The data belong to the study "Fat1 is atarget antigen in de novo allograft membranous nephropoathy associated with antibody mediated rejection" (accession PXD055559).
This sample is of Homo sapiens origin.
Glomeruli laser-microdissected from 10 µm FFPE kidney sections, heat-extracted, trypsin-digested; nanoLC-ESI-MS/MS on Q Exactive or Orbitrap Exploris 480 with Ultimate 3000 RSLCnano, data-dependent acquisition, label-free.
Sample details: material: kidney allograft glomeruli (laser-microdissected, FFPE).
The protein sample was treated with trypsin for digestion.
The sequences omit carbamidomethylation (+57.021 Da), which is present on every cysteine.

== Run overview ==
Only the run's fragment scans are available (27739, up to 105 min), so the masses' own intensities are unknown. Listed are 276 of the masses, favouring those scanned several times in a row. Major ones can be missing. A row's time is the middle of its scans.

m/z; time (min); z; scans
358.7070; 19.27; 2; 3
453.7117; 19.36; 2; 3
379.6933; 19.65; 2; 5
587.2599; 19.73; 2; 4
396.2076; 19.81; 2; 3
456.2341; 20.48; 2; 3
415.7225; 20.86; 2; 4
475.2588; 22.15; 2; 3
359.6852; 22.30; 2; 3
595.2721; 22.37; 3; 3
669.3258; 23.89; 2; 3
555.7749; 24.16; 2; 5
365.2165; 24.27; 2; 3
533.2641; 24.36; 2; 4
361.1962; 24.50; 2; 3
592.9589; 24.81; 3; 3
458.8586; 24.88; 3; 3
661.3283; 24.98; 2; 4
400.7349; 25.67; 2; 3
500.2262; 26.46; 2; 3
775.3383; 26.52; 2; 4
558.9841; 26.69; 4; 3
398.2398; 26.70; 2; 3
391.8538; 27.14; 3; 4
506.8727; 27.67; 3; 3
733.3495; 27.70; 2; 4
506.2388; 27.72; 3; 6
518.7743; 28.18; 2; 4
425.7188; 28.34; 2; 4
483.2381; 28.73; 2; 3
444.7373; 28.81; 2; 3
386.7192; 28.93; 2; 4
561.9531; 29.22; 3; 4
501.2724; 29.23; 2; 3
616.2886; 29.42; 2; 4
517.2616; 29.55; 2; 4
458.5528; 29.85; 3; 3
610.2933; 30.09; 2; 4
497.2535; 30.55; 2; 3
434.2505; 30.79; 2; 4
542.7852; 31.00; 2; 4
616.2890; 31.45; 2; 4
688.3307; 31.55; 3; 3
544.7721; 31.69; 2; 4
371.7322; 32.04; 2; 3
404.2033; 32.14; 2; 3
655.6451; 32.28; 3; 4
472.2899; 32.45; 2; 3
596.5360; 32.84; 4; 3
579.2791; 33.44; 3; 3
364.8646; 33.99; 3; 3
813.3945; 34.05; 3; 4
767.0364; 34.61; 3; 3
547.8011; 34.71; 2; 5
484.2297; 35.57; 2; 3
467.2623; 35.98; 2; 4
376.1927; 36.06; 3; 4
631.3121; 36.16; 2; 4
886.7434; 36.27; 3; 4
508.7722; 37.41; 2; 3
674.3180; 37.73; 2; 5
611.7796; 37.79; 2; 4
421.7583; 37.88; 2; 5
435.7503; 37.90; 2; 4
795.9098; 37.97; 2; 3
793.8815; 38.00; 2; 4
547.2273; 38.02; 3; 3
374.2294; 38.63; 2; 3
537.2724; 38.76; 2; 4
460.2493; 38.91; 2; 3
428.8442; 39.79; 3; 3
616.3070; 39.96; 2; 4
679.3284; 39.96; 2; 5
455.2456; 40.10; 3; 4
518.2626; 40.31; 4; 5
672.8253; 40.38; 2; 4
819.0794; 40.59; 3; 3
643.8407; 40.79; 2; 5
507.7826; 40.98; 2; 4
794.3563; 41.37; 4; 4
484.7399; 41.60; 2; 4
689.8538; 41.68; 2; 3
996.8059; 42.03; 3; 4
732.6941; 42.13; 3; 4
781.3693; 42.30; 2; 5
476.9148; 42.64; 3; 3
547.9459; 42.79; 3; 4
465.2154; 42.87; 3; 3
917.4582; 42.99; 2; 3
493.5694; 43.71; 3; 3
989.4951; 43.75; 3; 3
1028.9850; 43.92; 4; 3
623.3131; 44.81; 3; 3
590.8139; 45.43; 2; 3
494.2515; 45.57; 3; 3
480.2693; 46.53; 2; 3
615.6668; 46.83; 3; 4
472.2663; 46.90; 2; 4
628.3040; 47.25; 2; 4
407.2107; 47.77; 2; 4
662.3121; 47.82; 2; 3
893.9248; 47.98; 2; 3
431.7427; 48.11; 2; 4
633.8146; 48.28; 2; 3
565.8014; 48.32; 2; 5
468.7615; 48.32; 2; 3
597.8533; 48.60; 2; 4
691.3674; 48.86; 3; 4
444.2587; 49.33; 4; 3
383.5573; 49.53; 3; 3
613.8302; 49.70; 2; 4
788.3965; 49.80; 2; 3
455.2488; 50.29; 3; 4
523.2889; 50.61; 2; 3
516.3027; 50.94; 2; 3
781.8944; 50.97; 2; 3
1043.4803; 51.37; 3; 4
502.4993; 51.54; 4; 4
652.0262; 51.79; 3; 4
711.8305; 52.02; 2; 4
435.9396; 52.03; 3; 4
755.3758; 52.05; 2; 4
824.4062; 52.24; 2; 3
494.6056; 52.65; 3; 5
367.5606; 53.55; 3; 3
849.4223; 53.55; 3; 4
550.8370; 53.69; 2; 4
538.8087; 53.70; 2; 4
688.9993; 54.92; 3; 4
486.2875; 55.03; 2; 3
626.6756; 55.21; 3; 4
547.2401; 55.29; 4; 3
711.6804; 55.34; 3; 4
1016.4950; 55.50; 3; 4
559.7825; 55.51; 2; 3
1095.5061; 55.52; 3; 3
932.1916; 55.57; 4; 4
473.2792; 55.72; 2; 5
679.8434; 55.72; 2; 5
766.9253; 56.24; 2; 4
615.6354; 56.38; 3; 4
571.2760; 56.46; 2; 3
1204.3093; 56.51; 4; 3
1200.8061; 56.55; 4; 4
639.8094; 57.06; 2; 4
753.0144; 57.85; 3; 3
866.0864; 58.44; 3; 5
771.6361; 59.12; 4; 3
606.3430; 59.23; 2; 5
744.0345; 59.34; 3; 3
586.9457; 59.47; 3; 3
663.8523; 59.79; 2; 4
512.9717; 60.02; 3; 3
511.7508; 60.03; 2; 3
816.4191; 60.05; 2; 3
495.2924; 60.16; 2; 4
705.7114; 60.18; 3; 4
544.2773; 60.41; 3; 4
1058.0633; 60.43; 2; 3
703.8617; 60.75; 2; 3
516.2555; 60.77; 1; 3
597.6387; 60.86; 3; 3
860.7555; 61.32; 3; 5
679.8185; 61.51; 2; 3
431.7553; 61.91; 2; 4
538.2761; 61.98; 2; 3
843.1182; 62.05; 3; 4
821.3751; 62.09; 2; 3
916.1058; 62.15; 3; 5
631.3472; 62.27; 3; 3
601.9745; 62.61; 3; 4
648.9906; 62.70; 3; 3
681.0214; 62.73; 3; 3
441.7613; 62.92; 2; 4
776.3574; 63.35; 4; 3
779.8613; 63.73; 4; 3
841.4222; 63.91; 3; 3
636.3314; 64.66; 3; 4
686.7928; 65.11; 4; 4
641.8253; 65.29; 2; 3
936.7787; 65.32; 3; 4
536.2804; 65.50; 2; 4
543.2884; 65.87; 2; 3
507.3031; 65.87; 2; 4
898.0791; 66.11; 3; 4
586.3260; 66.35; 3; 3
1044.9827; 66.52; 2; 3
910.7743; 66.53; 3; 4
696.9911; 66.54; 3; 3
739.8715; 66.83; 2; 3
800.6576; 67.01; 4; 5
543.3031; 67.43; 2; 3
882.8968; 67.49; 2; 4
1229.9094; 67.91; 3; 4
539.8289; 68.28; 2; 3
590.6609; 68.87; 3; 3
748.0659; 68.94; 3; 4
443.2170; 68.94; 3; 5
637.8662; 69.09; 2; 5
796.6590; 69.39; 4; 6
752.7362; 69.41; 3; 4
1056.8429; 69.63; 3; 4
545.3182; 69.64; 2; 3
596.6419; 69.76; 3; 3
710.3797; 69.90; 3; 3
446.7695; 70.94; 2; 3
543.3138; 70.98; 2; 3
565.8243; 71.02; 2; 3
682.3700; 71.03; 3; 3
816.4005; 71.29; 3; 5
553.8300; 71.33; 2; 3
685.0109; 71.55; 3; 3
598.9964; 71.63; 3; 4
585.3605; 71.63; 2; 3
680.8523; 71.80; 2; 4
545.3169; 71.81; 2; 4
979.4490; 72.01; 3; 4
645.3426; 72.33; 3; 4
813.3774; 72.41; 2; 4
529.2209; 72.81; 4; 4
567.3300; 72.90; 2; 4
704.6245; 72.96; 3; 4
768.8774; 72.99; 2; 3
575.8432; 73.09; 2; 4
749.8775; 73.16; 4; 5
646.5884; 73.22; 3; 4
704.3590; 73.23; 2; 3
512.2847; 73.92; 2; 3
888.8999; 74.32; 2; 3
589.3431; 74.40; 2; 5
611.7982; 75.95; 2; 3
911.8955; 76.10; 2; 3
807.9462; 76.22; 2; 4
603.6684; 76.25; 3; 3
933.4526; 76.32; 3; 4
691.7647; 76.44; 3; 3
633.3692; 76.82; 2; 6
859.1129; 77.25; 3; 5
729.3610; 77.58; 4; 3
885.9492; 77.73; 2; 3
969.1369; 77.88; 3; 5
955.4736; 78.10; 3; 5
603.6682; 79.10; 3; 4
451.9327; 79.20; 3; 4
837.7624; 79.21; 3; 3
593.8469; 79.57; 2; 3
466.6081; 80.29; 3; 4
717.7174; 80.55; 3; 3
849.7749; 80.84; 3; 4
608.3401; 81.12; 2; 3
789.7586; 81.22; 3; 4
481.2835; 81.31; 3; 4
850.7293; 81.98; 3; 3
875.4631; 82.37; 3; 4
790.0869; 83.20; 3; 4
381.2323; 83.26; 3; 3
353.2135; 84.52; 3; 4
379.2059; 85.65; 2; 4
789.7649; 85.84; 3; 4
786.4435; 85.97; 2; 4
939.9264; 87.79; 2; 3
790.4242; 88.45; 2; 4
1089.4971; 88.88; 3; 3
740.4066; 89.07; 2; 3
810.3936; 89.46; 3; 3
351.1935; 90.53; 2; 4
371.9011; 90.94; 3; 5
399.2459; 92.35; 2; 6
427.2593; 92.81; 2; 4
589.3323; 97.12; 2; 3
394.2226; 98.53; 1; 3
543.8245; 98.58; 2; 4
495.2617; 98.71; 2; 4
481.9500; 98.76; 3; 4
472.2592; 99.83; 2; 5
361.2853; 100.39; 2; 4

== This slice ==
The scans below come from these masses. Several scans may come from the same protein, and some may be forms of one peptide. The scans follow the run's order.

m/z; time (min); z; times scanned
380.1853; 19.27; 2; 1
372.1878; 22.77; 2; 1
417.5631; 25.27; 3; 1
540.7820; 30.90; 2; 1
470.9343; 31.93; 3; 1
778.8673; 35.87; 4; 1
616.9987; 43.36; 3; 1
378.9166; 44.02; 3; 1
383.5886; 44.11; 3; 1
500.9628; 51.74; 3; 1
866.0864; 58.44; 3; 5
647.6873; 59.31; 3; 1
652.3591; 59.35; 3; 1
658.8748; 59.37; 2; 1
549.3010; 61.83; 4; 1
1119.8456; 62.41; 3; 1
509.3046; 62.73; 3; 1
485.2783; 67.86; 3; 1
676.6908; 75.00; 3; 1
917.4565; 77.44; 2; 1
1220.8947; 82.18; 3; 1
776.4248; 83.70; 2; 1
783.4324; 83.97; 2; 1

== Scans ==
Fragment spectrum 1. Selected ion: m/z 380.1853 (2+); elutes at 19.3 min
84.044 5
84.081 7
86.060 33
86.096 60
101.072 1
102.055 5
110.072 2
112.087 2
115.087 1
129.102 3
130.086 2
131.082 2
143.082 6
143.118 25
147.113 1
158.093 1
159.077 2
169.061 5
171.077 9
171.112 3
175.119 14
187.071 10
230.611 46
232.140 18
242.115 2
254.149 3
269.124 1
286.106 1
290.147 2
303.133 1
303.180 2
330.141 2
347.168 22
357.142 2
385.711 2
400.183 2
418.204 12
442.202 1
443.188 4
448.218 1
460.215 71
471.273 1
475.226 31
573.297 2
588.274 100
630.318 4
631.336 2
Ion assignments: y_1 +R (175.119); y_2 +D (290.147); y_3 +G (347.168); y_4 +P(ox) (460.215); y_4 2+ (230.611); y_5 +L (573.297); y_6 +G (630.318); b_2 +EG (187.071); y_1-NH3 (158.093); y_3-NH3 (330.141); y_4-H2O (442.202); y_4-NH3 (443.188); b_2-H2O (169.061); a_1 (102.055); a_2 (159.077); internal P(ox)G-CO (143.082); internal GL-CO (143.118); internal P(ox)G (171.077); internal GL (171.112); internal P(ox)GD (286.106); imm. E-H2O (84.044); imm. L/I (86.096); imm. R-NH3 (112.087)
Peptide call: EGLP(ox)GDR
Estimated confidence: 90%
Protein: Collagen alpha-2(IV) chain (COL4A2, P08572)

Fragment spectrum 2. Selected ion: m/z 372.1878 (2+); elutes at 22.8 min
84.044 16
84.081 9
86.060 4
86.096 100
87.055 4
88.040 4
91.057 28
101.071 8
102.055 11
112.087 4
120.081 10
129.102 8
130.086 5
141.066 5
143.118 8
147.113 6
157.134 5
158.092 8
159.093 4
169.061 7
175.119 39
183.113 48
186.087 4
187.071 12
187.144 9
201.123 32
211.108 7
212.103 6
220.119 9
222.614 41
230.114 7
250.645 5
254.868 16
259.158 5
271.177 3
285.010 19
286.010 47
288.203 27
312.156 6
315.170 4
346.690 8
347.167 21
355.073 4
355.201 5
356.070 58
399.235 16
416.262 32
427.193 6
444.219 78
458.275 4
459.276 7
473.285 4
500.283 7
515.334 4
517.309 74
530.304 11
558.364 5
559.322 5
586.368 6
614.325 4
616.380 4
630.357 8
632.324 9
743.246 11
Relative to scan 1, the neutral mass is about 16.00 Da lighter. Recurring here: scan 1's b_2, y_1 and y_3. Moved by the same mass, divided by the ion's charge: scan 1's y_4 to 444.219, y_4 2+ to 222.614, y_6 to 614.325.
Ion assignments: y_1 +R (175.119); y_3 +GD (347.167); y_4 +P (444.219); y_4 2+ (222.614); y_6 +GL (614.325); b_2 +EG (187.071); y_1-NH3 (158.092); y_4-NH3 (427.193); b_2-H2O (169.061); a_1 (102.055); imm. E-H2O (84.044); imm. L/I (86.096); imm. D (88.040); imm. R-NH3 (112.087)
Peptide call: EGLPGDR
Estimated confidence: 95%
Protein: Collagen alpha-2(IV) chain (COL4A2, P08572)

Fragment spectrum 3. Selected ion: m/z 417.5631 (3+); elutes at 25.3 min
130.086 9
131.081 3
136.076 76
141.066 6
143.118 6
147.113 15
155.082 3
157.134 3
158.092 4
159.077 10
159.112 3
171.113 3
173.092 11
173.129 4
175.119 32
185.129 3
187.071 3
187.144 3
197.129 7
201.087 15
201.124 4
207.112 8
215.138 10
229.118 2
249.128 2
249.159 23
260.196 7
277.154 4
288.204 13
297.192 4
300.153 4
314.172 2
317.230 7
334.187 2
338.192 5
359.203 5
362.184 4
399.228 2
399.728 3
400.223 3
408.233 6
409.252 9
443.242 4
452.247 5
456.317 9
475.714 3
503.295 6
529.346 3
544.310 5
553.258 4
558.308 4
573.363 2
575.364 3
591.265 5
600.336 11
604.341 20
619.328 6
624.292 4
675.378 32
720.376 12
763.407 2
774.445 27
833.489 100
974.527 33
Ion assignments: y_1 +R (175.119); y_2 +K(me) (317.230); y_4 +GE (503.295); y_5 +T (604.341); y_6 +A (675.378); y_6 2+ (338.192); y_7 +V (774.445); y_8 2+ +E (452.247); y_9 +A (974.527); y_10 2+ +L (544.310); b_2 +YL (277.154); y_1-NH3 (158.092); y_8-H2O 2+ (443.242); a_2 (249.159); internal TG-CO (131.081); internal TG-H2O (141.066); internal VA-CO (143.118); internal AT-H2O (155.082); internal LA-CO (157.134); internal TG (159.077); internal VA (171.113); internal AT (173.092); internal LA (185.129); internal GE (187.071); internal AE (201.087); internal EV-CO (201.124); internal EV (229.118); internal AEV (300.153); internal LAE (314.172); imm. Y (136.076)
Peptide call: YLAEVATGEK(me)R
Estimated confidence: 90%
Protein: 14-3-3 protein gamma (YWHAG, P61981)

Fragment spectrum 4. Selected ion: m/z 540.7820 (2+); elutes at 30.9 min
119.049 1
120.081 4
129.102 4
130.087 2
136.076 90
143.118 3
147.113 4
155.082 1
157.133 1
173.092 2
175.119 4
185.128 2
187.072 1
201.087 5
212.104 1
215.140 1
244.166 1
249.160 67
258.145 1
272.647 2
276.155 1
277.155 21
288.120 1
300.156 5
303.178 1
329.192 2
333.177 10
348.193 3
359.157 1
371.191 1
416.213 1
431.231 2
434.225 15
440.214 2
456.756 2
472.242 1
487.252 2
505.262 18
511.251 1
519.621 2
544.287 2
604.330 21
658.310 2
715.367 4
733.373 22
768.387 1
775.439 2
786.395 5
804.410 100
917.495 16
Against scan 3, the neutral mass is about 170.12 Da lighter. Shared peaks include that scan's b_2. Shifted by that mass: scan 3's y_2 to 147.113 (y_1 here), y_4 to 333.177 (y_3 here), y_5 to 434.225 (y_4 here), y_6 to 505.262 (y_5 here), y_7 to 604.330 (y_6 here).
Ion assignments: y_1 +K (147.113); y_2 +E (276.155); y_3 +G (333.177); y_4 +T (434.225); y_5 +A (505.262); y_6 +V (604.330); y_7 +E (733.373); y_8 +A (804.410); y_9 +L (917.495); b_2 +YL (277.155); b_3 +A (348.193); y_1-H2O (129.102); y_1-NH3 (130.087); y_2-H2O (258.145); y_4-H2O (416.213); y_5-H2O (487.252); y_7-H2O (715.367); y_8-H2O (786.395); a_2 (249.160); internal AT-H2O (155.082); internal LA-CO (157.133); internal AT (173.092); internal LA (185.128); internal GE (187.072); internal AE (201.087); internal TGE (288.120); internal AEV (300.156); internal ATGE (359.157); internal AEVA (371.191); imm. Y (136.076)
Peptide call: YLAEVATGEK
Estimated confidence: 99%
Protein: 14-3-3 protein gamma (YWHAG, P61981)

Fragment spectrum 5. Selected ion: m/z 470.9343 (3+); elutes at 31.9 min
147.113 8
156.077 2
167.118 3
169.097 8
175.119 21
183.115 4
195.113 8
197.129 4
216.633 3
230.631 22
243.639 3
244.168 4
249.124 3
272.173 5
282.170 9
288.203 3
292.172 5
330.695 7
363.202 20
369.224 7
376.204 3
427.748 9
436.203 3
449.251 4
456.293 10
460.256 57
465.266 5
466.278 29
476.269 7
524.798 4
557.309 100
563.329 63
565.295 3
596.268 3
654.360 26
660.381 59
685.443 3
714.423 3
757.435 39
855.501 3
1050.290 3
Ion assignments: y_1 +R (175.119); y_2 +P (272.173); y_3 +P (369.224); y_4 +P (466.278); y_5 +P (563.329); y_5 2+ (282.170); y_6 +P (660.381); y_6 2+ (330.695); y_7 +P (757.435); y_8 2+ +P (427.748); y_9 2+ +P (476.269); y_10 2+ +P (524.798); b_2 +AP (169.097); b_4 +PP (363.202); b_5 +P (460.256); b_6 +P (557.309); b_7 +P (654.360); y_4-NH3 (449.251); internal PP-CO (167.118); internal PP (195.113)
Peptide call: APPPPPPPPPPPPR
Estimated confidence: 98%
Protein: Isoform 2 of Synaptopodin (SYNPO, Q8N3V7-2)

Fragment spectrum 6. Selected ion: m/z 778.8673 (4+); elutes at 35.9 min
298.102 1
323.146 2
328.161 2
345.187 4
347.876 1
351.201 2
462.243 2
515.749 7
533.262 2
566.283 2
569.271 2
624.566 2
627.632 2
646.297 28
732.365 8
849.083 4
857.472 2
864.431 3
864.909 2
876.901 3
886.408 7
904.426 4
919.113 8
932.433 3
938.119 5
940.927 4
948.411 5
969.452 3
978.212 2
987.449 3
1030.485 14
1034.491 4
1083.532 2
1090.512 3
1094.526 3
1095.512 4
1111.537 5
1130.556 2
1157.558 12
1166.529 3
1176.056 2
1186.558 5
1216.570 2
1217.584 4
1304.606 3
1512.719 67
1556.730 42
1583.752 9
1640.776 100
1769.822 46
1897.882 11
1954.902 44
Ion assignments: y_3 +P(ox)GR (345.187); y_6 +P(ox)GM (646.297); y_12 (1186.558); y_15 +P(ox)GR (1512.719); y_16 +A (1583.752); y_17 +G (1640.776); y_18 +E (1769.822); y_19 +Q (1897.882); y_20 +G (1954.902); y_21 2+ +I (1034.491); y_23 2+ +GP (1111.537); b_10 (948.411); y_3-NH3 (328.161); y_19-NH3 2+ (940.927); b_19-H2O 2+ (876.901); p 2+ (1556.730); internal GHQ (323.146)
Peptide call: GDEGPIGHQGPIGQEGAP(ox)GRP(ox)GSP(ox)GLP(ox)GMP(ox)GR
Estimated confidence: 35%
Protein: Collagen alpha-2(IV) chain (COL4A2, P08572), if the peptide is right

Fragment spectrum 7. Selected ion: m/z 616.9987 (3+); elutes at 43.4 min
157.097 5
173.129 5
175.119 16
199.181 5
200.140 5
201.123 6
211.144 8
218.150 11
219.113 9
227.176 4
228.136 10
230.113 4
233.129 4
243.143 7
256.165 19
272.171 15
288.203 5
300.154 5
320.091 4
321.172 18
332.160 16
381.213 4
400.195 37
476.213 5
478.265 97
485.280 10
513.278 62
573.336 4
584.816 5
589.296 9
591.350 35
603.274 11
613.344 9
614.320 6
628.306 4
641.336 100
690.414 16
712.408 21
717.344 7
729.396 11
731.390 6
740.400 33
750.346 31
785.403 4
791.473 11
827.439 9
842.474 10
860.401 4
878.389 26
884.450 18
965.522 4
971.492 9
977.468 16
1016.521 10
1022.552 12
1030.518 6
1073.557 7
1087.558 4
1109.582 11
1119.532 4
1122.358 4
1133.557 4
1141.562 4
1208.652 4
Ion assignments: y_1 +R (175.119); y_2 +P (272.171); y_8 (1022.552); y_9 +S (1109.582); b_2 +LN (228.136); b_6 (740.400); b_7 +S (827.439); b_9 +LM(ox) (1087.558); a_2 (200.140); a_6 (712.408)
Peptide call: LNNLRESLM(ox)QFSKPR
Estimated confidence: 35%
Protein: Regulator of nonsense transcripts 1 (UPF1, Q92900), if the peptide is right

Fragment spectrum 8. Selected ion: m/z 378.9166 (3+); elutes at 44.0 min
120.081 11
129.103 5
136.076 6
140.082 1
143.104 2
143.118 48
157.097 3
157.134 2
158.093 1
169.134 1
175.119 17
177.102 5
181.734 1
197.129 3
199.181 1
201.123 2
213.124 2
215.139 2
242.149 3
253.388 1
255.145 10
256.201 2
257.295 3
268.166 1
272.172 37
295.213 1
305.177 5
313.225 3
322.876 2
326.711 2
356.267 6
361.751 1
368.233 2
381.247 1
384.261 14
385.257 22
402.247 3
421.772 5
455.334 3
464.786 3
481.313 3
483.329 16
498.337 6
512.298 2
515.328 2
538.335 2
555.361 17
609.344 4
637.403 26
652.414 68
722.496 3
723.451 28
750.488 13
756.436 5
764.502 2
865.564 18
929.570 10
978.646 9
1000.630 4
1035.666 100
Ion assignments: y_1 +R (175.119); y_2 +P (272.172); y_3 +I (385.257); y_4 +I (498.337); y_5 +G (555.361); y_6 +P (652.414); y_6 2+ (326.711); y_7 +A (723.451); y_8 +K(me) (865.564); y_9 +L (978.646); y_10 +G (1035.666); b_2 +VG (157.097); b_5 +LK(me)A (483.329); b_7 +PG (637.403); b_8 +I (750.488); y_1-NH3 (158.093); y_2-NH3 (255.145); y_3-NH3 (368.233); y_4-NH3 (481.313); y_5-NH3 (538.335); a_2 (129.103); a_5 (455.334); a_8 (722.496); internal LK(me) (256.201); internal PGI (268.166); internal GLK(me) (313.225); internal PGII (381.247); internal GLK(me)A (384.261)
Peptide call: VGLK(me)APGIIPR
Estimated confidence: 90%
Protein: ATP synthase F(1) complex subunit alpha, mitochondrial (ATP5F1A, P25705)

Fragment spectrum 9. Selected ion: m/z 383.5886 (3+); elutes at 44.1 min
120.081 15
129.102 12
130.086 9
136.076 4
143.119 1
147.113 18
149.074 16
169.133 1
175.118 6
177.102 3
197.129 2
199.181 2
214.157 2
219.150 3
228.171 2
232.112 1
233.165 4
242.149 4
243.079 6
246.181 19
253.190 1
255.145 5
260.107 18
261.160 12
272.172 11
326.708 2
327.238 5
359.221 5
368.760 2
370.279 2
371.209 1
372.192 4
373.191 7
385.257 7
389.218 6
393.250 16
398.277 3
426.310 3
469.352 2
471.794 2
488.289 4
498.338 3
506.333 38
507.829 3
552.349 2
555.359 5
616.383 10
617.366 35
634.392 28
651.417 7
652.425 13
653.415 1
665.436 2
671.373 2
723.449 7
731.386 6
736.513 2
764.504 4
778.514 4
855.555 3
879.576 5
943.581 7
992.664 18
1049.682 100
Compared with scan 8, the neutral mass is about 14.02 Da heavier. Recurring here: scan 8's y_1, y_2, y_3, y_4, y_5, y_6, y_6 2+ and y_7. Shifted by that mass: scan 8's b_7 to 651.417, b_8 to 764.504, y_8 to 879.576, y_9 to 992.664, y_10 to 1049.682.
Ion assignments: y_1 +R (175.118); y_2 +P (272.172); y_3 +I (385.257); y_4 +I (498.338); y_5 +G (555.359); y_6 +P (652.425); y_6 2+ (326.708); y_7 +A (723.449); y_8 +K(me2) (879.576); y_9 +L (992.664); y_10 +G (1049.682); b_4 (426.310); b_7 +APG (651.417); b_8 +I (764.504); y_2-NH3 (255.145); b_7-NH3 (634.392); a_2 (129.102); internal K(me2)A (228.171); internal GLK(me2) (327.238); internal GLK(me2)A (398.277)
Peptide call: VGLK(me2)APGIIPR
Estimated confidence: 90%
Protein: ATP synthase F(1) complex subunit alpha, mitochondrial (ATP5F1A, P25705)

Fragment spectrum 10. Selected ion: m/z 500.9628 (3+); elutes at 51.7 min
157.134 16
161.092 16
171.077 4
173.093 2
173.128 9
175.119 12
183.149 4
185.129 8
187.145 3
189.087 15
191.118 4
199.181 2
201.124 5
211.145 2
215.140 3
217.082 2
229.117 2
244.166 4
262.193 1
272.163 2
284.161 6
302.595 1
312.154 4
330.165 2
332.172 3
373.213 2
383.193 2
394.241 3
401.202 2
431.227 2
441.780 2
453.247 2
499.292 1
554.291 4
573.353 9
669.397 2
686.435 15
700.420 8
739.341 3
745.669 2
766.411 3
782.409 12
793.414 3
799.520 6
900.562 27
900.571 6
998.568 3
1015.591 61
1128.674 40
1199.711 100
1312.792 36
Ion assignments: y_1 +R (175.119); y_4 +NQK(me2) (573.353); y_5 +I (686.435); y_6 +I (799.520); y_7 +T (900.562); y_8 +D (1015.591); y_9 +I (1128.674); y_10 +A (1199.711); y_11 +I (1312.792); y_12 2+ +S (700.420); b_2 +TS (189.087); b_4 +IA (373.213); y_5-NH3 (669.397); y_7-H2O 2+ (441.780); y_8-NH3 (998.568); y_8-H2O 2+ (499.292); b_2-H2O (171.077); b_3-H2O (284.161); a_2 (161.092); internal IA-CO (157.134); internal SI-CO (173.128); internal IA (185.129); internal TI-CO (187.145); internal SI (201.124); internal TI (215.140); internal DT (217.082); internal ID (229.117); internal SIA (272.163); internal IDT-H2O (312.154); internal IDT (330.165); internal AIDT (401.202)
Peptide call: TSIAIDTIINQK(me2)R
Estimated confidence: 85%
Protein: ATP synthase F(1) complex subunit alpha, mitochondrial (ATP5F1A, P25705)

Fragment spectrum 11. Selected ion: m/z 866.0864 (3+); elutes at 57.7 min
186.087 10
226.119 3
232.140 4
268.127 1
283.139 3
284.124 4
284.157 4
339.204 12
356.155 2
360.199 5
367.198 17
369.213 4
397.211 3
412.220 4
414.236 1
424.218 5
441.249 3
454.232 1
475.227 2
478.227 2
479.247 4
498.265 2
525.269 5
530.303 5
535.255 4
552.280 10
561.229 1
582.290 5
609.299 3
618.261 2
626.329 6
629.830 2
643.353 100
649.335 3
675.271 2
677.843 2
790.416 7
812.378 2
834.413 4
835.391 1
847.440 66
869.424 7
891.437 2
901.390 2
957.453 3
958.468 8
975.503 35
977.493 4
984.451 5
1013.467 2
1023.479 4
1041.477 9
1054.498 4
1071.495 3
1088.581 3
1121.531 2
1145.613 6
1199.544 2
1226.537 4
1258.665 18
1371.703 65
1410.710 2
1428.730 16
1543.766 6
Ion assignments: y_2 +GR (232.140); y_3 +Q (360.199); y_5 +GL (530.303); y_6 +P(ox) (643.353); y_7 +F (790.416); y_8 +G (847.440); y_8 2+ (424.218); y_9 +Q (975.503); y_10 +L (1088.581); y_11 +G (1145.613); y_12 +P(ox) (1258.665); y_12 2+ (629.830); y_13 +P(ox) (1371.703); y_14 +G (1428.730); b_2 +GQ (186.087); b_4 +P(ox)G (356.155); b_6 +PV (552.280); b_7 +G (609.299); b_9 +PQ (834.413); b_10 +G (891.437); b_11 +Y (1054.498); y_6-NH3 (626.329); y_9-NH3 (958.468); y_13-NH3 2+ (677.843); b_6-NH3 (535.255); internal PQ (226.119); internal P(ox)GP (268.127); internal GPQ (283.139); internal GP(ox)P(ox) (284.124); internal P(ox)GPV (367.198); internal P(ox)P(ox)GL (397.211); internal P(ox)GLQ (412.220); internal P(ox)P(ox)GLQ (525.269); internal P(ox)P(ox)GLQG (582.290)
Peptide call: GQP(ox)GPVGPQGYNGP(ox)P(ox)GLQGFP(ox)GLQGR
Estimated confidence: 70%
Protein: Collagen alpha-2(IV) chain (COL4A2, P08572), if the peptide is right

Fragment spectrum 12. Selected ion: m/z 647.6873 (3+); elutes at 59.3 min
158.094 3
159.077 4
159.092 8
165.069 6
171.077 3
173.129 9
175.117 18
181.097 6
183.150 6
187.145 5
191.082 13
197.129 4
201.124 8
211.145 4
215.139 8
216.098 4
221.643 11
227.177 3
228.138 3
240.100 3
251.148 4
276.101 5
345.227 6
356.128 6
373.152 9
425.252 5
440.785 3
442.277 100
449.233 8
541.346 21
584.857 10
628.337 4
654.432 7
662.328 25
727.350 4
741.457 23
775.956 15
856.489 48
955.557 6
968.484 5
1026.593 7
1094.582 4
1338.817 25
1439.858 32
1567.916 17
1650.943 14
Ion assignments: y_1 +R (175.117); y_3 +IG (345.227); y_4 +P (442.277); y_4 2+ (221.643); y_5 +V (541.346); y_6 +L (654.432); y_7 +S (741.457); y_8 +D (856.489); y_9 +V (955.557); y_10 +A (1026.593); y_11 2+ +K(me) (584.857); y_13 +GI (1338.817); y_14 +T (1439.858); y_15 +Q (1567.916); y_1-NH3 (158.094); y_4-NH3 (425.252); y_15-NH3 2+ (775.956); b_3-H2O (356.128); b_8-H2O 2+ (449.233); b_9-H2O (968.484); internal TG (159.077); internal SL-CO (173.129); internal PI-CO (183.150); internal VP (197.129); internal SL (201.124); internal PI (211.145); internal M(ox)Q (276.101); internal PM(ox)Q (373.152)
Peptide call: EPM(ox)QTGIK(me)AVDSLVPIGR
Estimated confidence: 50%
Not ruled out: EP(ox)MQTGIK(me)AVDSLVPIGR (confidence 35%)
The fragments leave the site open.
Protein: ATP synthase F(1) complex subunit alpha, mitochondrial (ATP5F1A, P25705)

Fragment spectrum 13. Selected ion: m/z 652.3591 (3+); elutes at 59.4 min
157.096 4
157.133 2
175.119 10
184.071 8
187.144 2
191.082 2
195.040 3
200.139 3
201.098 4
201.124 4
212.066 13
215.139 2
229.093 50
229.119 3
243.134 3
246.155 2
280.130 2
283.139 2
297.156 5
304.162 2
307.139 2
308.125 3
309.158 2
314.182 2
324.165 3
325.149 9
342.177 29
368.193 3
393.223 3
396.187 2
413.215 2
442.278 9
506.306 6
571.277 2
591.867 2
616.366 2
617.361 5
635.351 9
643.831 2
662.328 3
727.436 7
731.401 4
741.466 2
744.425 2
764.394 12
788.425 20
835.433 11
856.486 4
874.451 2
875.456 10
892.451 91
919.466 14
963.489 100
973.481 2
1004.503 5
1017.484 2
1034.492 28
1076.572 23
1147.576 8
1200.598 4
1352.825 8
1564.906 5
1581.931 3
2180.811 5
Ion assignments: y_1 +R (175.119); y_4 +PIG (442.278); y_7 +SLV (741.466); y_8 +D (856.486); y_11 2+ +K(me2)AV (591.867); y_13 +GI (1352.825); y_14 2+ +T (727.436); y_15 +Q (1581.931); y_15-NH3 (1564.906)
Peptide call: EPM(ox)QTGIK(me2)AVDSLVPIGR
Estimated confidence: 30%
Not ruled out: EP(ox)MQTGIK(me2)AVDSLVPIGR (confidence 10%)
The fragments leave the site open.
Protein: ATP synthase F(1) complex subunit alpha, mitochondrial (ATP5F1A, P25705), if the peptide is right

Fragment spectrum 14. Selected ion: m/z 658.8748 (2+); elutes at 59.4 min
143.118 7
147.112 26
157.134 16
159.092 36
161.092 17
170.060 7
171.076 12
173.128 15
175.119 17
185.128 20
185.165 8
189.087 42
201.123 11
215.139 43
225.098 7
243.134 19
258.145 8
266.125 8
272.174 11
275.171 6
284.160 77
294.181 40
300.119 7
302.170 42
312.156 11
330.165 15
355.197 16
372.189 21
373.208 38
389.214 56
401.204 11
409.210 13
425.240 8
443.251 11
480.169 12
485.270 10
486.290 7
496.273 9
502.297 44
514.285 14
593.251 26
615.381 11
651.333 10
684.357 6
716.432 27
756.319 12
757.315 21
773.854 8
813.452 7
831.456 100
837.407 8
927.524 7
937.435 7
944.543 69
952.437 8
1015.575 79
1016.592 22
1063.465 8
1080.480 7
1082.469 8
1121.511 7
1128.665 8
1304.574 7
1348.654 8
Against scan 10, the neutral mass is about 184.13 Da lighter. The peaks in common include that scan's b_2 and b_4. Moved by the same mass: that scan's y_4 to 389.214 (y_3 here), y_5 to 502.297 (y_4 here), y_6 to 615.381 (y_5 here), y_7 to 716.432 (y_6 here), y_8 to 831.456 (y_7 here).
Ion assignments: y_1 +K (147.112); y_2 +Q (275.171); y_3 +N (389.214); y_4 +I (502.297); y_5 +I (615.381); y_6 +T (716.432); y_7 +D (831.456); y_8 +I (944.543); y_9 +A (1015.575); y_10 +I (1128.665); b_2 +TS (189.087); b_3 +I (302.170); b_4 +A (373.208); b_5 +I (486.290); y_2-NH3 (258.145); y_3-NH3 (372.189); y_4-NH3 (485.270); y_7-H2O (813.452); b_2-H2O (171.076); b_3-H2O (284.160); b_4-H2O (355.197); b_7-H2O (684.357); a_2 (161.092); internal IA-CO (157.134); internal SI-CO (173.128); internal IA (185.128); internal SI (201.123); internal TI (215.139); internal IDT-H2O (312.156); internal IDT (330.165); internal AIDT (401.204); internal IDTI (443.251)
Peptide call: TSIAIDTIINQK
Estimated confidence: 99%
Protein: ATP synthase F(1) complex subunit alpha, mitochondrial (ATP5F1A, P25705)

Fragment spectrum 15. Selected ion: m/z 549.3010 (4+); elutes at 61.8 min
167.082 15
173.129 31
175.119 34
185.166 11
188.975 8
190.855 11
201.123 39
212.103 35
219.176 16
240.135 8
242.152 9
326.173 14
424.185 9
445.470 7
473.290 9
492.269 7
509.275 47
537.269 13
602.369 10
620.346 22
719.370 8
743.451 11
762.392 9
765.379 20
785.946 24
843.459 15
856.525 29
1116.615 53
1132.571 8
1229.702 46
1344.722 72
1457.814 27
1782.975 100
Ion assignments: y_1 +R (175.119); y_4 +EK(me)R (602.369); y_9 (1116.615); y_10 +L (1229.702); y_11 +D (1344.722); y_12 +L (1457.814); y_13 2+ +L (785.946); y_14 2+ +D (843.459); y_15 +P (1782.975); b_2 +VT (201.123); b_5 +PNP (509.275); b_7-H2O (719.370); a_2 (173.129); internal PN (212.103); internal PDL (326.173); internal PNPD (424.185); internal PNPDL (537.269)
Peptide call: VTPNPDLLDLVQTADEK(me)RR
Estimated confidence: 60%
Not ruled out: VTPNPDLLDLVQTADE(me)KRR (confidence 15%); VTPNPDLLDLVQTADEKR(me)R (confidence 5%); VTPNPDLLDLVQTAD(me)EKRR (confidence 5%)
The fragments leave the site open.
Protein: Isoform 2 of Synaptopodin (SYNPO, Q8N3V7-2) (or a close relative)

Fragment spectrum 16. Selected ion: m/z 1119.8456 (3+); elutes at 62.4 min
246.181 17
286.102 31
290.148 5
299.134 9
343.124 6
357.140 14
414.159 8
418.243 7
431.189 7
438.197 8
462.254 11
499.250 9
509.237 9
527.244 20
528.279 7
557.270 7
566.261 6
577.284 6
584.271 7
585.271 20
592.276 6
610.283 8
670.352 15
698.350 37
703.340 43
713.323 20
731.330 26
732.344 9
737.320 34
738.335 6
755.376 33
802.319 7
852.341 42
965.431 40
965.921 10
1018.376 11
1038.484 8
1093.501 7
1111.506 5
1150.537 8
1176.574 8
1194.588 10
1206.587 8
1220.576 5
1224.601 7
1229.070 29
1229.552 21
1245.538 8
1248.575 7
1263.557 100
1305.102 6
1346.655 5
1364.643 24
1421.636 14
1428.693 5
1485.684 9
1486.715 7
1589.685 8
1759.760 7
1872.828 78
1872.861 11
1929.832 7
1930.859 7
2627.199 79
Ion assignments: y_2 +VK (246.181); y_4 +TD (462.254); y_5 +D (577.284); y_6 +C (737.320); y_7 +D (852.341); y_8 +I (965.431); y_9 +Q (1093.501); y_11 +P(ox)G (1263.557); y_13 +GT (1421.636); y_15 +PA (1589.685); y_17 +P(ox)G (1759.760); y_18 +P(ox) (1872.828); y_19 +G (1929.832); y_24 2+ (1229.070); y_26 +P(ox)G (2627.199); b_8 (731.330); b_12 (1111.506); b_15 +GFL (1428.693); b_16 +G (1485.684); y_11-H2O (1245.538); y_24-NH3 2+ (1220.576); y_25-H2O 2+ (1248.575); y_26-H2O 2+ (1305.102); b_8-H2O (713.323); b_13-H2O (1150.537); a_3 (290.148); a_8 (703.340); internal P(ox)GD (286.102); internal P(ox)GQ (299.134); internal P(ox)GDA (357.140); internal P(ox)GDAG (414.159); internal P(ox)GPP(ox)G (438.197); internal P(ox)P(ox)GPAG (509.237); internal P(ox)GQID (527.244); internal PP(ox)GFL (528.279); internal P(ox)GPP(ox)GF (585.271)
Peptide call: GFP(ox)GDAGLP(ox)GPP(ox)GFLGP(ox)P(ox)GPAGTP(ox)GQIDCDTDVK
Estimated confidence: 25%
Not ruled out: GFP(ox)GDAGLP(ox)GPP(ox)GFLGPP(ox)GP(ox)AGTP(ox)GQIDCDTDVK (confidence 10%)
The fragments leave the site open.
Protein: Collagen alpha-2(IV) chain (COL4A2, P08572), if the peptide is right

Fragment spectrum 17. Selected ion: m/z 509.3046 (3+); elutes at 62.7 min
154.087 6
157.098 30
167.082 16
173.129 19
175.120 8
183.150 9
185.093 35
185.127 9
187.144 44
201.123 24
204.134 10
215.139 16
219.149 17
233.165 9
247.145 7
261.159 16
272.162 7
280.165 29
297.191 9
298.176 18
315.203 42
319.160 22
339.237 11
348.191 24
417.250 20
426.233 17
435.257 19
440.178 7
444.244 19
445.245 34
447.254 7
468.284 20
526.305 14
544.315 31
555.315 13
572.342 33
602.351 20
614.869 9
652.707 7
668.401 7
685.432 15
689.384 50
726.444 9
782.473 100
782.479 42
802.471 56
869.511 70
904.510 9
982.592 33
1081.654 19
Ion assignments: y_3 +PAK (315.203); y_4 +E (444.244); y_5 +K (572.342); y_6 +I (685.432); y_7 +P (782.479); y_8 +S (869.511); y_8 2+ (435.257); y_9 +L (982.592); y_10 +V (1081.654); y_11 2+ +F (614.869); b_2 +PS (185.093); b_3 +L (298.176); b_4 +F (445.245); b_5 +V (544.315); y_2-NH3 (201.123); y_3-H2O (297.191); y_4-H2O (426.233); y_5-NH3 (555.315); y_6-NH3 (668.401); b_2-H2O (167.082); b_3-H2O (280.165); b_5-H2O (526.305); a_2 (157.098); a_4 (417.250); internal FV-CO (219.149); internal LF-CO (233.165); internal FV (247.145); internal LF (261.159); internal PIK (339.237); internal SLF (348.191); internal PIKE (468.284)
Peptide call: PSLFVLSPIKEPAK
Estimated confidence: 99%
Protein: Isoform 2 of Synaptopodin (SYNPO, Q8N3V7-2) (or a close relative)

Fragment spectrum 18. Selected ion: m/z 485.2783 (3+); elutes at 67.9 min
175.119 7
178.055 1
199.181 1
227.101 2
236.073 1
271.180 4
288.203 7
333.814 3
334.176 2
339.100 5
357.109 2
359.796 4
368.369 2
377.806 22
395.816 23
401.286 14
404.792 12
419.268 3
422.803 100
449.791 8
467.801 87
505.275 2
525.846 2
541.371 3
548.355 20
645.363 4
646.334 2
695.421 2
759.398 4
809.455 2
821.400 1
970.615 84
Ion assignments: y_1 +R (175.119); y_2 +L (288.203); y_3 +L (401.286); y_4 +F (548.355); y_5 +F (695.421); y_6 +N (809.455); b_3 +IK(me)Y (419.268); b_5 +PE (645.363); b_6 +N (759.398); y_2-NH3 (271.180)
Peptide call: IK(me)YPENFFLLR
Estimated confidence: 85%
Protein: Serine/threonine-protein phosphatase PP1-alpha catalytic subunit (PPP1CA, P62136) (or a close relative)

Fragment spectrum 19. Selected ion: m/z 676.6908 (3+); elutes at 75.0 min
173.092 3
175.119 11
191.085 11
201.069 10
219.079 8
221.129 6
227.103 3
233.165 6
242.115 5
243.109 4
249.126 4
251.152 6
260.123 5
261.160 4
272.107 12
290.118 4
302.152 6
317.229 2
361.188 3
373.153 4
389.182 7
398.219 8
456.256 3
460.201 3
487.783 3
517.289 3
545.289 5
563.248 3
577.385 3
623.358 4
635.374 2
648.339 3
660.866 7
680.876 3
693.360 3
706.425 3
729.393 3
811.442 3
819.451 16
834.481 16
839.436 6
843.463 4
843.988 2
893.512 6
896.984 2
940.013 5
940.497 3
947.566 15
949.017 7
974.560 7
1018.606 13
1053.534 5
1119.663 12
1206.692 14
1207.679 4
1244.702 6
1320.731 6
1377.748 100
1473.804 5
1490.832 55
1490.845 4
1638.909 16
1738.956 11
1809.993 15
Ion assignments: y_1 +R (175.119); y_2 +K(me) (317.229); y_4 +LF (577.385); y_5 +E (706.425); y_6 +Q (834.481); y_7 +I (947.566); y_8 +A (1018.606); y_9 +T (1119.663); y_10 +S (1206.692); y_11 +N (1320.731); y_11 2+ (660.866); y_12 +G (1377.748); y_13 +I (1490.832); y_14 2+ +F (819.451); y_15 +T (1738.956); y_16 +A (1809.993); y_17 2+ +S (949.017); b_2 +MS (219.079); b_3 +A (290.118); y_12-NH3 2+ (680.876); y_13-NH3 (1473.804); y_16-NH3 2+ (896.984); y_17-H2O 2+ (940.013); y_17-NH3 2+ (940.497); b_2-H2O (201.069); b_3-H2O (272.107); b_4-H2O (373.153); a_2 (191.085); internal AT (173.092); internal TF-CO (221.129); internal FI-CO (233.165); internal SAT-H2O (242.115); internal TF (249.126); internal SAT (260.123); internal FI (261.160)
Peptide call: MSATFIGNSTAIQELFK(me)R
Estimated confidence: 90%
Protein: Tubulin beta-4B chain (TUBB4B, P68371) (or a close relative)

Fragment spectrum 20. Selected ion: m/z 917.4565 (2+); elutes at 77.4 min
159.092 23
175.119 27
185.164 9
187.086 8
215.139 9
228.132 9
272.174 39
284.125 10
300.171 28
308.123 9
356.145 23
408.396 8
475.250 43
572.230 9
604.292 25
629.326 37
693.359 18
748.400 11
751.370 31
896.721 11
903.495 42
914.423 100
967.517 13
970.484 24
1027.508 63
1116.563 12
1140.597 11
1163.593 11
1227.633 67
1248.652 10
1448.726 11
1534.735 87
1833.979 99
Ion assignments: y_4 (475.250); y_5 +E (604.292); y_6 +F (751.370); y_7 +Y (914.423); y_8 +L (1027.508); y_9 +L (1140.597); y_10 +S (1227.633); y_13 +SGY (1534.735); b_2 +LW (300.171); a_2 (272.174); internal SGY (308.123); imm. W (159.092)
Peptide call: LWSGYSLLYFEGQE(me)K
Estimated confidence: 60%
Not ruled out: LWSGYSLLYFEGQEK(me) (confidence 25%)
The fragments leave the site open.
Protein: Collagen alpha-2(IV) chain (COL4A2, P08572)

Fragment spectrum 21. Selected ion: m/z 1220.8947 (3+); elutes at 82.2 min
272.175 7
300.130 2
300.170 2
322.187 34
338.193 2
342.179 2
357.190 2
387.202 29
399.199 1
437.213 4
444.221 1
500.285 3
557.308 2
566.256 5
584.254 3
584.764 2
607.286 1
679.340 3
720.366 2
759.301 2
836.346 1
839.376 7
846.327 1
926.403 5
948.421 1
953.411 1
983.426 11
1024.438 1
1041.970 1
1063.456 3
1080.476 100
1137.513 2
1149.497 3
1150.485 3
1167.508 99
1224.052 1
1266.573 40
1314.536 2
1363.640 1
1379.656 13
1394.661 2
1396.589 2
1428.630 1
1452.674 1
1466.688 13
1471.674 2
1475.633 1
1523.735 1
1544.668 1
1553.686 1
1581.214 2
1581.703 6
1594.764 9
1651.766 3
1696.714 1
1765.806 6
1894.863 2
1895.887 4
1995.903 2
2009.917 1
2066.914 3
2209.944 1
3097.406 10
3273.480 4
Ion assignments: y_2 +FR (322.187); y_3 +D (437.213); y_4 +E (566.256); y_5 +L (679.340); y_6 +C (839.376); y_7 +S (926.403); y_8 +G (983.426); y_9 +P (1080.476); y_10 +S (1167.508); y_10 2+ (584.254); y_11 +V (1266.573); y_12 +L (1379.656); y_13 +S (1466.688); y_17 (1765.806); y_18 +E (1894.863); y_24 2+ (1224.052); y_30 2+ (1581.214); b_3 +SLW (387.202); b_4 +I (500.285); b_5 +G (557.308); b_6 +Y (720.366); b_12 (1452.674); b_13 +A (1523.735); b_14 +A (1594.764); b_15 +G (1651.766); b_17 +DE (1895.887); b_17 2+ (948.421); b_19 +GG (2009.917); b_20 +G (2066.914); y_9-NH3 (1063.456); y_10-H2O (1149.497); y_10-NH3 (1150.485); y_30-CH4SO (3097.406); internal LW-CO (272.175); internal GGGQ (300.130); internal LW (300.170); internal WIG (357.190); y_30 2+ 13C (1581.703)
Peptide call: SLWIGYSFLM(ox)HTAAGDEGGGQSLVSPGSCLEDFR
Estimated confidence: 99%
Protein: Collagen alpha-2(IV) chain (COL4A2, P08572)

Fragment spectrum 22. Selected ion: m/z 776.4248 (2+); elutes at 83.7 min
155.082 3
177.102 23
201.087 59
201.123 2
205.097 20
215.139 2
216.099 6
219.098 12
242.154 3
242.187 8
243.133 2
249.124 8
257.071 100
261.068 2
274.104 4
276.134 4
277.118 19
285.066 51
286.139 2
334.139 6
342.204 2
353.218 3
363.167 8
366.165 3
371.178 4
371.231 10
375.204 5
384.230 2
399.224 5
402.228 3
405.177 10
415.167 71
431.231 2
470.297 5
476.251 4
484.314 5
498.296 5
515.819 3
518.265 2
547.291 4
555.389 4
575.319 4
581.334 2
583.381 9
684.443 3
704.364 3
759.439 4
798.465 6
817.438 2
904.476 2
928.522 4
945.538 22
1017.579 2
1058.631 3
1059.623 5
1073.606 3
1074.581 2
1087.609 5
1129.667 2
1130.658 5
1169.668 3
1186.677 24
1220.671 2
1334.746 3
Ion assignments: y_2 +EA (219.098); y_3 +F (366.165); b_2 +LK (242.187); b_3 +E (371.231); b_4 +I (484.314); b_5 +V (583.381); b_6 +T (684.443); b_7 +N (798.465); b_8 +F (945.538); b_9 +L (1058.631); b_10 +A (1129.667); b_11 +G (1186.677); y_2-H2O (201.087); y_4-H2O (405.177); b_3-H2O (353.218); b_8-NH3 (928.522); b_11-NH3 (1169.668); a_5 (555.389); internal AGF (276.134); internal GFE (334.139); internal EIV (342.204); internal TNF (363.167); internal NFL (375.204); internal KEIV (470.297); internal TNFL (476.251)
Peptide call: LKEIVTNFLAGFEA
Estimated confidence: 99%
Protein: ATP synthase F(1) complex subunit alpha, mitochondrial (ATP5F1A, P25705)

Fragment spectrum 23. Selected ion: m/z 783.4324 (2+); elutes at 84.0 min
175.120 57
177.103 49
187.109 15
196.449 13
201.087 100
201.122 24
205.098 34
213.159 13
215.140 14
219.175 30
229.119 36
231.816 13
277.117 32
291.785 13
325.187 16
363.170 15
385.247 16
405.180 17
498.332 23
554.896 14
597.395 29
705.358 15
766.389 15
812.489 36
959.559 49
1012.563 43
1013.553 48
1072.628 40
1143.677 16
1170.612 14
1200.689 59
Compared with scan 22, the neutral mass is about 14.02 Da heavier. Moved by the same mass: that scan's b_3 to 385.247, b_4 to 498.332, b_5 to 597.395, b_7 to 812.489, b_8 to 959.559.
Ion assignments: b_3 +LK(me)E (385.247); b_4 +I (498.332); b_5 +V (597.395); b_7 +TN (812.489); b_8 +F (959.559); b_9 +L (1072.628); b_10 +A (1143.677); b_11 +G (1200.689); y_2-H2O (201.087); y_4-H2O (405.180); internal GF-CO (177.103); internal VT (201.122); internal GF (205.098); internal IV (213.159); internal FE (277.117)
Peptide call: LK(me)EIVTNFLAGFEA
Estimated confidence: 70%
Not ruled out: LKE(me)IVTNFLAGFEA (confidence 15%)
The fragments leave the site open.
Protein: ATP synthase F(1) complex subunit alpha, mitochondrial (ATP5F1A, P25705)

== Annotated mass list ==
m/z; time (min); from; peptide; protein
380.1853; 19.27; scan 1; EGLP(ox)GDR; COL4A2
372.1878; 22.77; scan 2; EGLPGDR; COL4A2
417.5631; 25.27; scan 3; YLAEVATGEK(me)R; YWHAG
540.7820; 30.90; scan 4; YLAEVATGEK; YWHAG
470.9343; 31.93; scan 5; APPPPPPPPPPPPR; SYNPO
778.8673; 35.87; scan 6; GDEGPIGHQGPIGQEGAP(ox)GRP(ox)GSP(ox)GLP(ox)GMP(ox)GR (only a guess); COL4A2, if the peptide is right
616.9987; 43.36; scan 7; LNNLRESLM(ox)QFSKPR (only a guess); UPF1, if the peptide is right
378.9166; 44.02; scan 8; VGLK(me)APGIIPR; ATP5F1A
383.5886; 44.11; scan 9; VGLK(me2)APGIIPR; ATP5F1A
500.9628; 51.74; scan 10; TSIAIDTIINQK(me2)R; ATP5F1A
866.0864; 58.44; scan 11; GQP(ox)GPVGPQGYNGP(ox)P(ox)GLQGFP(ox)GLQGR (uncertain); COL4A2, if the peptide is right
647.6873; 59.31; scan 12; EPM(ox)QTGIK(me)AVDSLVPIGR (site uncertain); ATP5F1A
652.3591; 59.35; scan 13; EPM(ox)QTGIK(me2)AVDSLVPIGR (only a guess); ATP5F1A, if the peptide is right
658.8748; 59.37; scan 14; TSIAIDTIINQK; ATP5F1A
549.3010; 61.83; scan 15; VTPNPDLLDLVQTADEK(me)RR (site uncertain); SYNPO (or a close relative)
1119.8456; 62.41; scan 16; GFP(ox)GDAGLP(ox)GPP(ox)GFLGP(ox)P(ox)GPAGTP(ox)GQIDCDTDVK (only a guess); COL4A2, if the peptide is right
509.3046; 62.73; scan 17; PSLFVLSPIKEPAK; SYNPO (or a close relative)
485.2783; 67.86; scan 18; IK(me)YPENFFLLR; PPP1CA (or a close relative)
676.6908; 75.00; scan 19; MSATFIGNSTAIQELFK(me)R; TUBB4B (or a close relative)
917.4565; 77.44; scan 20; LWSGYSLLYFEGQE(me)K (site uncertain); COL4A2
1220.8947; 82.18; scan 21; SLWIGYSFLM(ox)HTAAGDEGGGQSLVSPGSCLEDFR; COL4A2
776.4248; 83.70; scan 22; LKEIVTNFLAGFEA; ATP5F1A
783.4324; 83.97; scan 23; LK(me)EIVTNFLAGFEA (site uncertain); ATP5F1A

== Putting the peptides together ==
- Scans 1, 2, 20 and 21: 3 peptides of Collagen alpha-2(IV) chain (COL4A2, P08572). These scans cover residues 862-868, 1511-1525 and 1618-1651 of its 1712 residues. Scans 6, 11 and 16 may belong here too.
- Scans 3 and 4: 2 peptides of 14-3-3 protein gamma (YWHAG, P61981). These scans cover residues 133-143 of its 247 residues.
- Scans 5, 15 and 17: 3 peptides of Isoform 2 of Synaptopodin (SYNPO, Q8N3V7-2). These scans cover residues 389-407, 569-582 and 788-801 of its 903 residues. 2 of the peptides could also come from a close relative.
- Scans 8, 9, 10, 12, 14, 22 and 23: 5 peptides of ATP synthase F(1) complex subunit alpha, mitochondrial (ATP5F1A, P25705). These scans cover residues 172-182, 187-204, 219-231 and 540-553 of its 553 residues. Scan 13 may belong here too.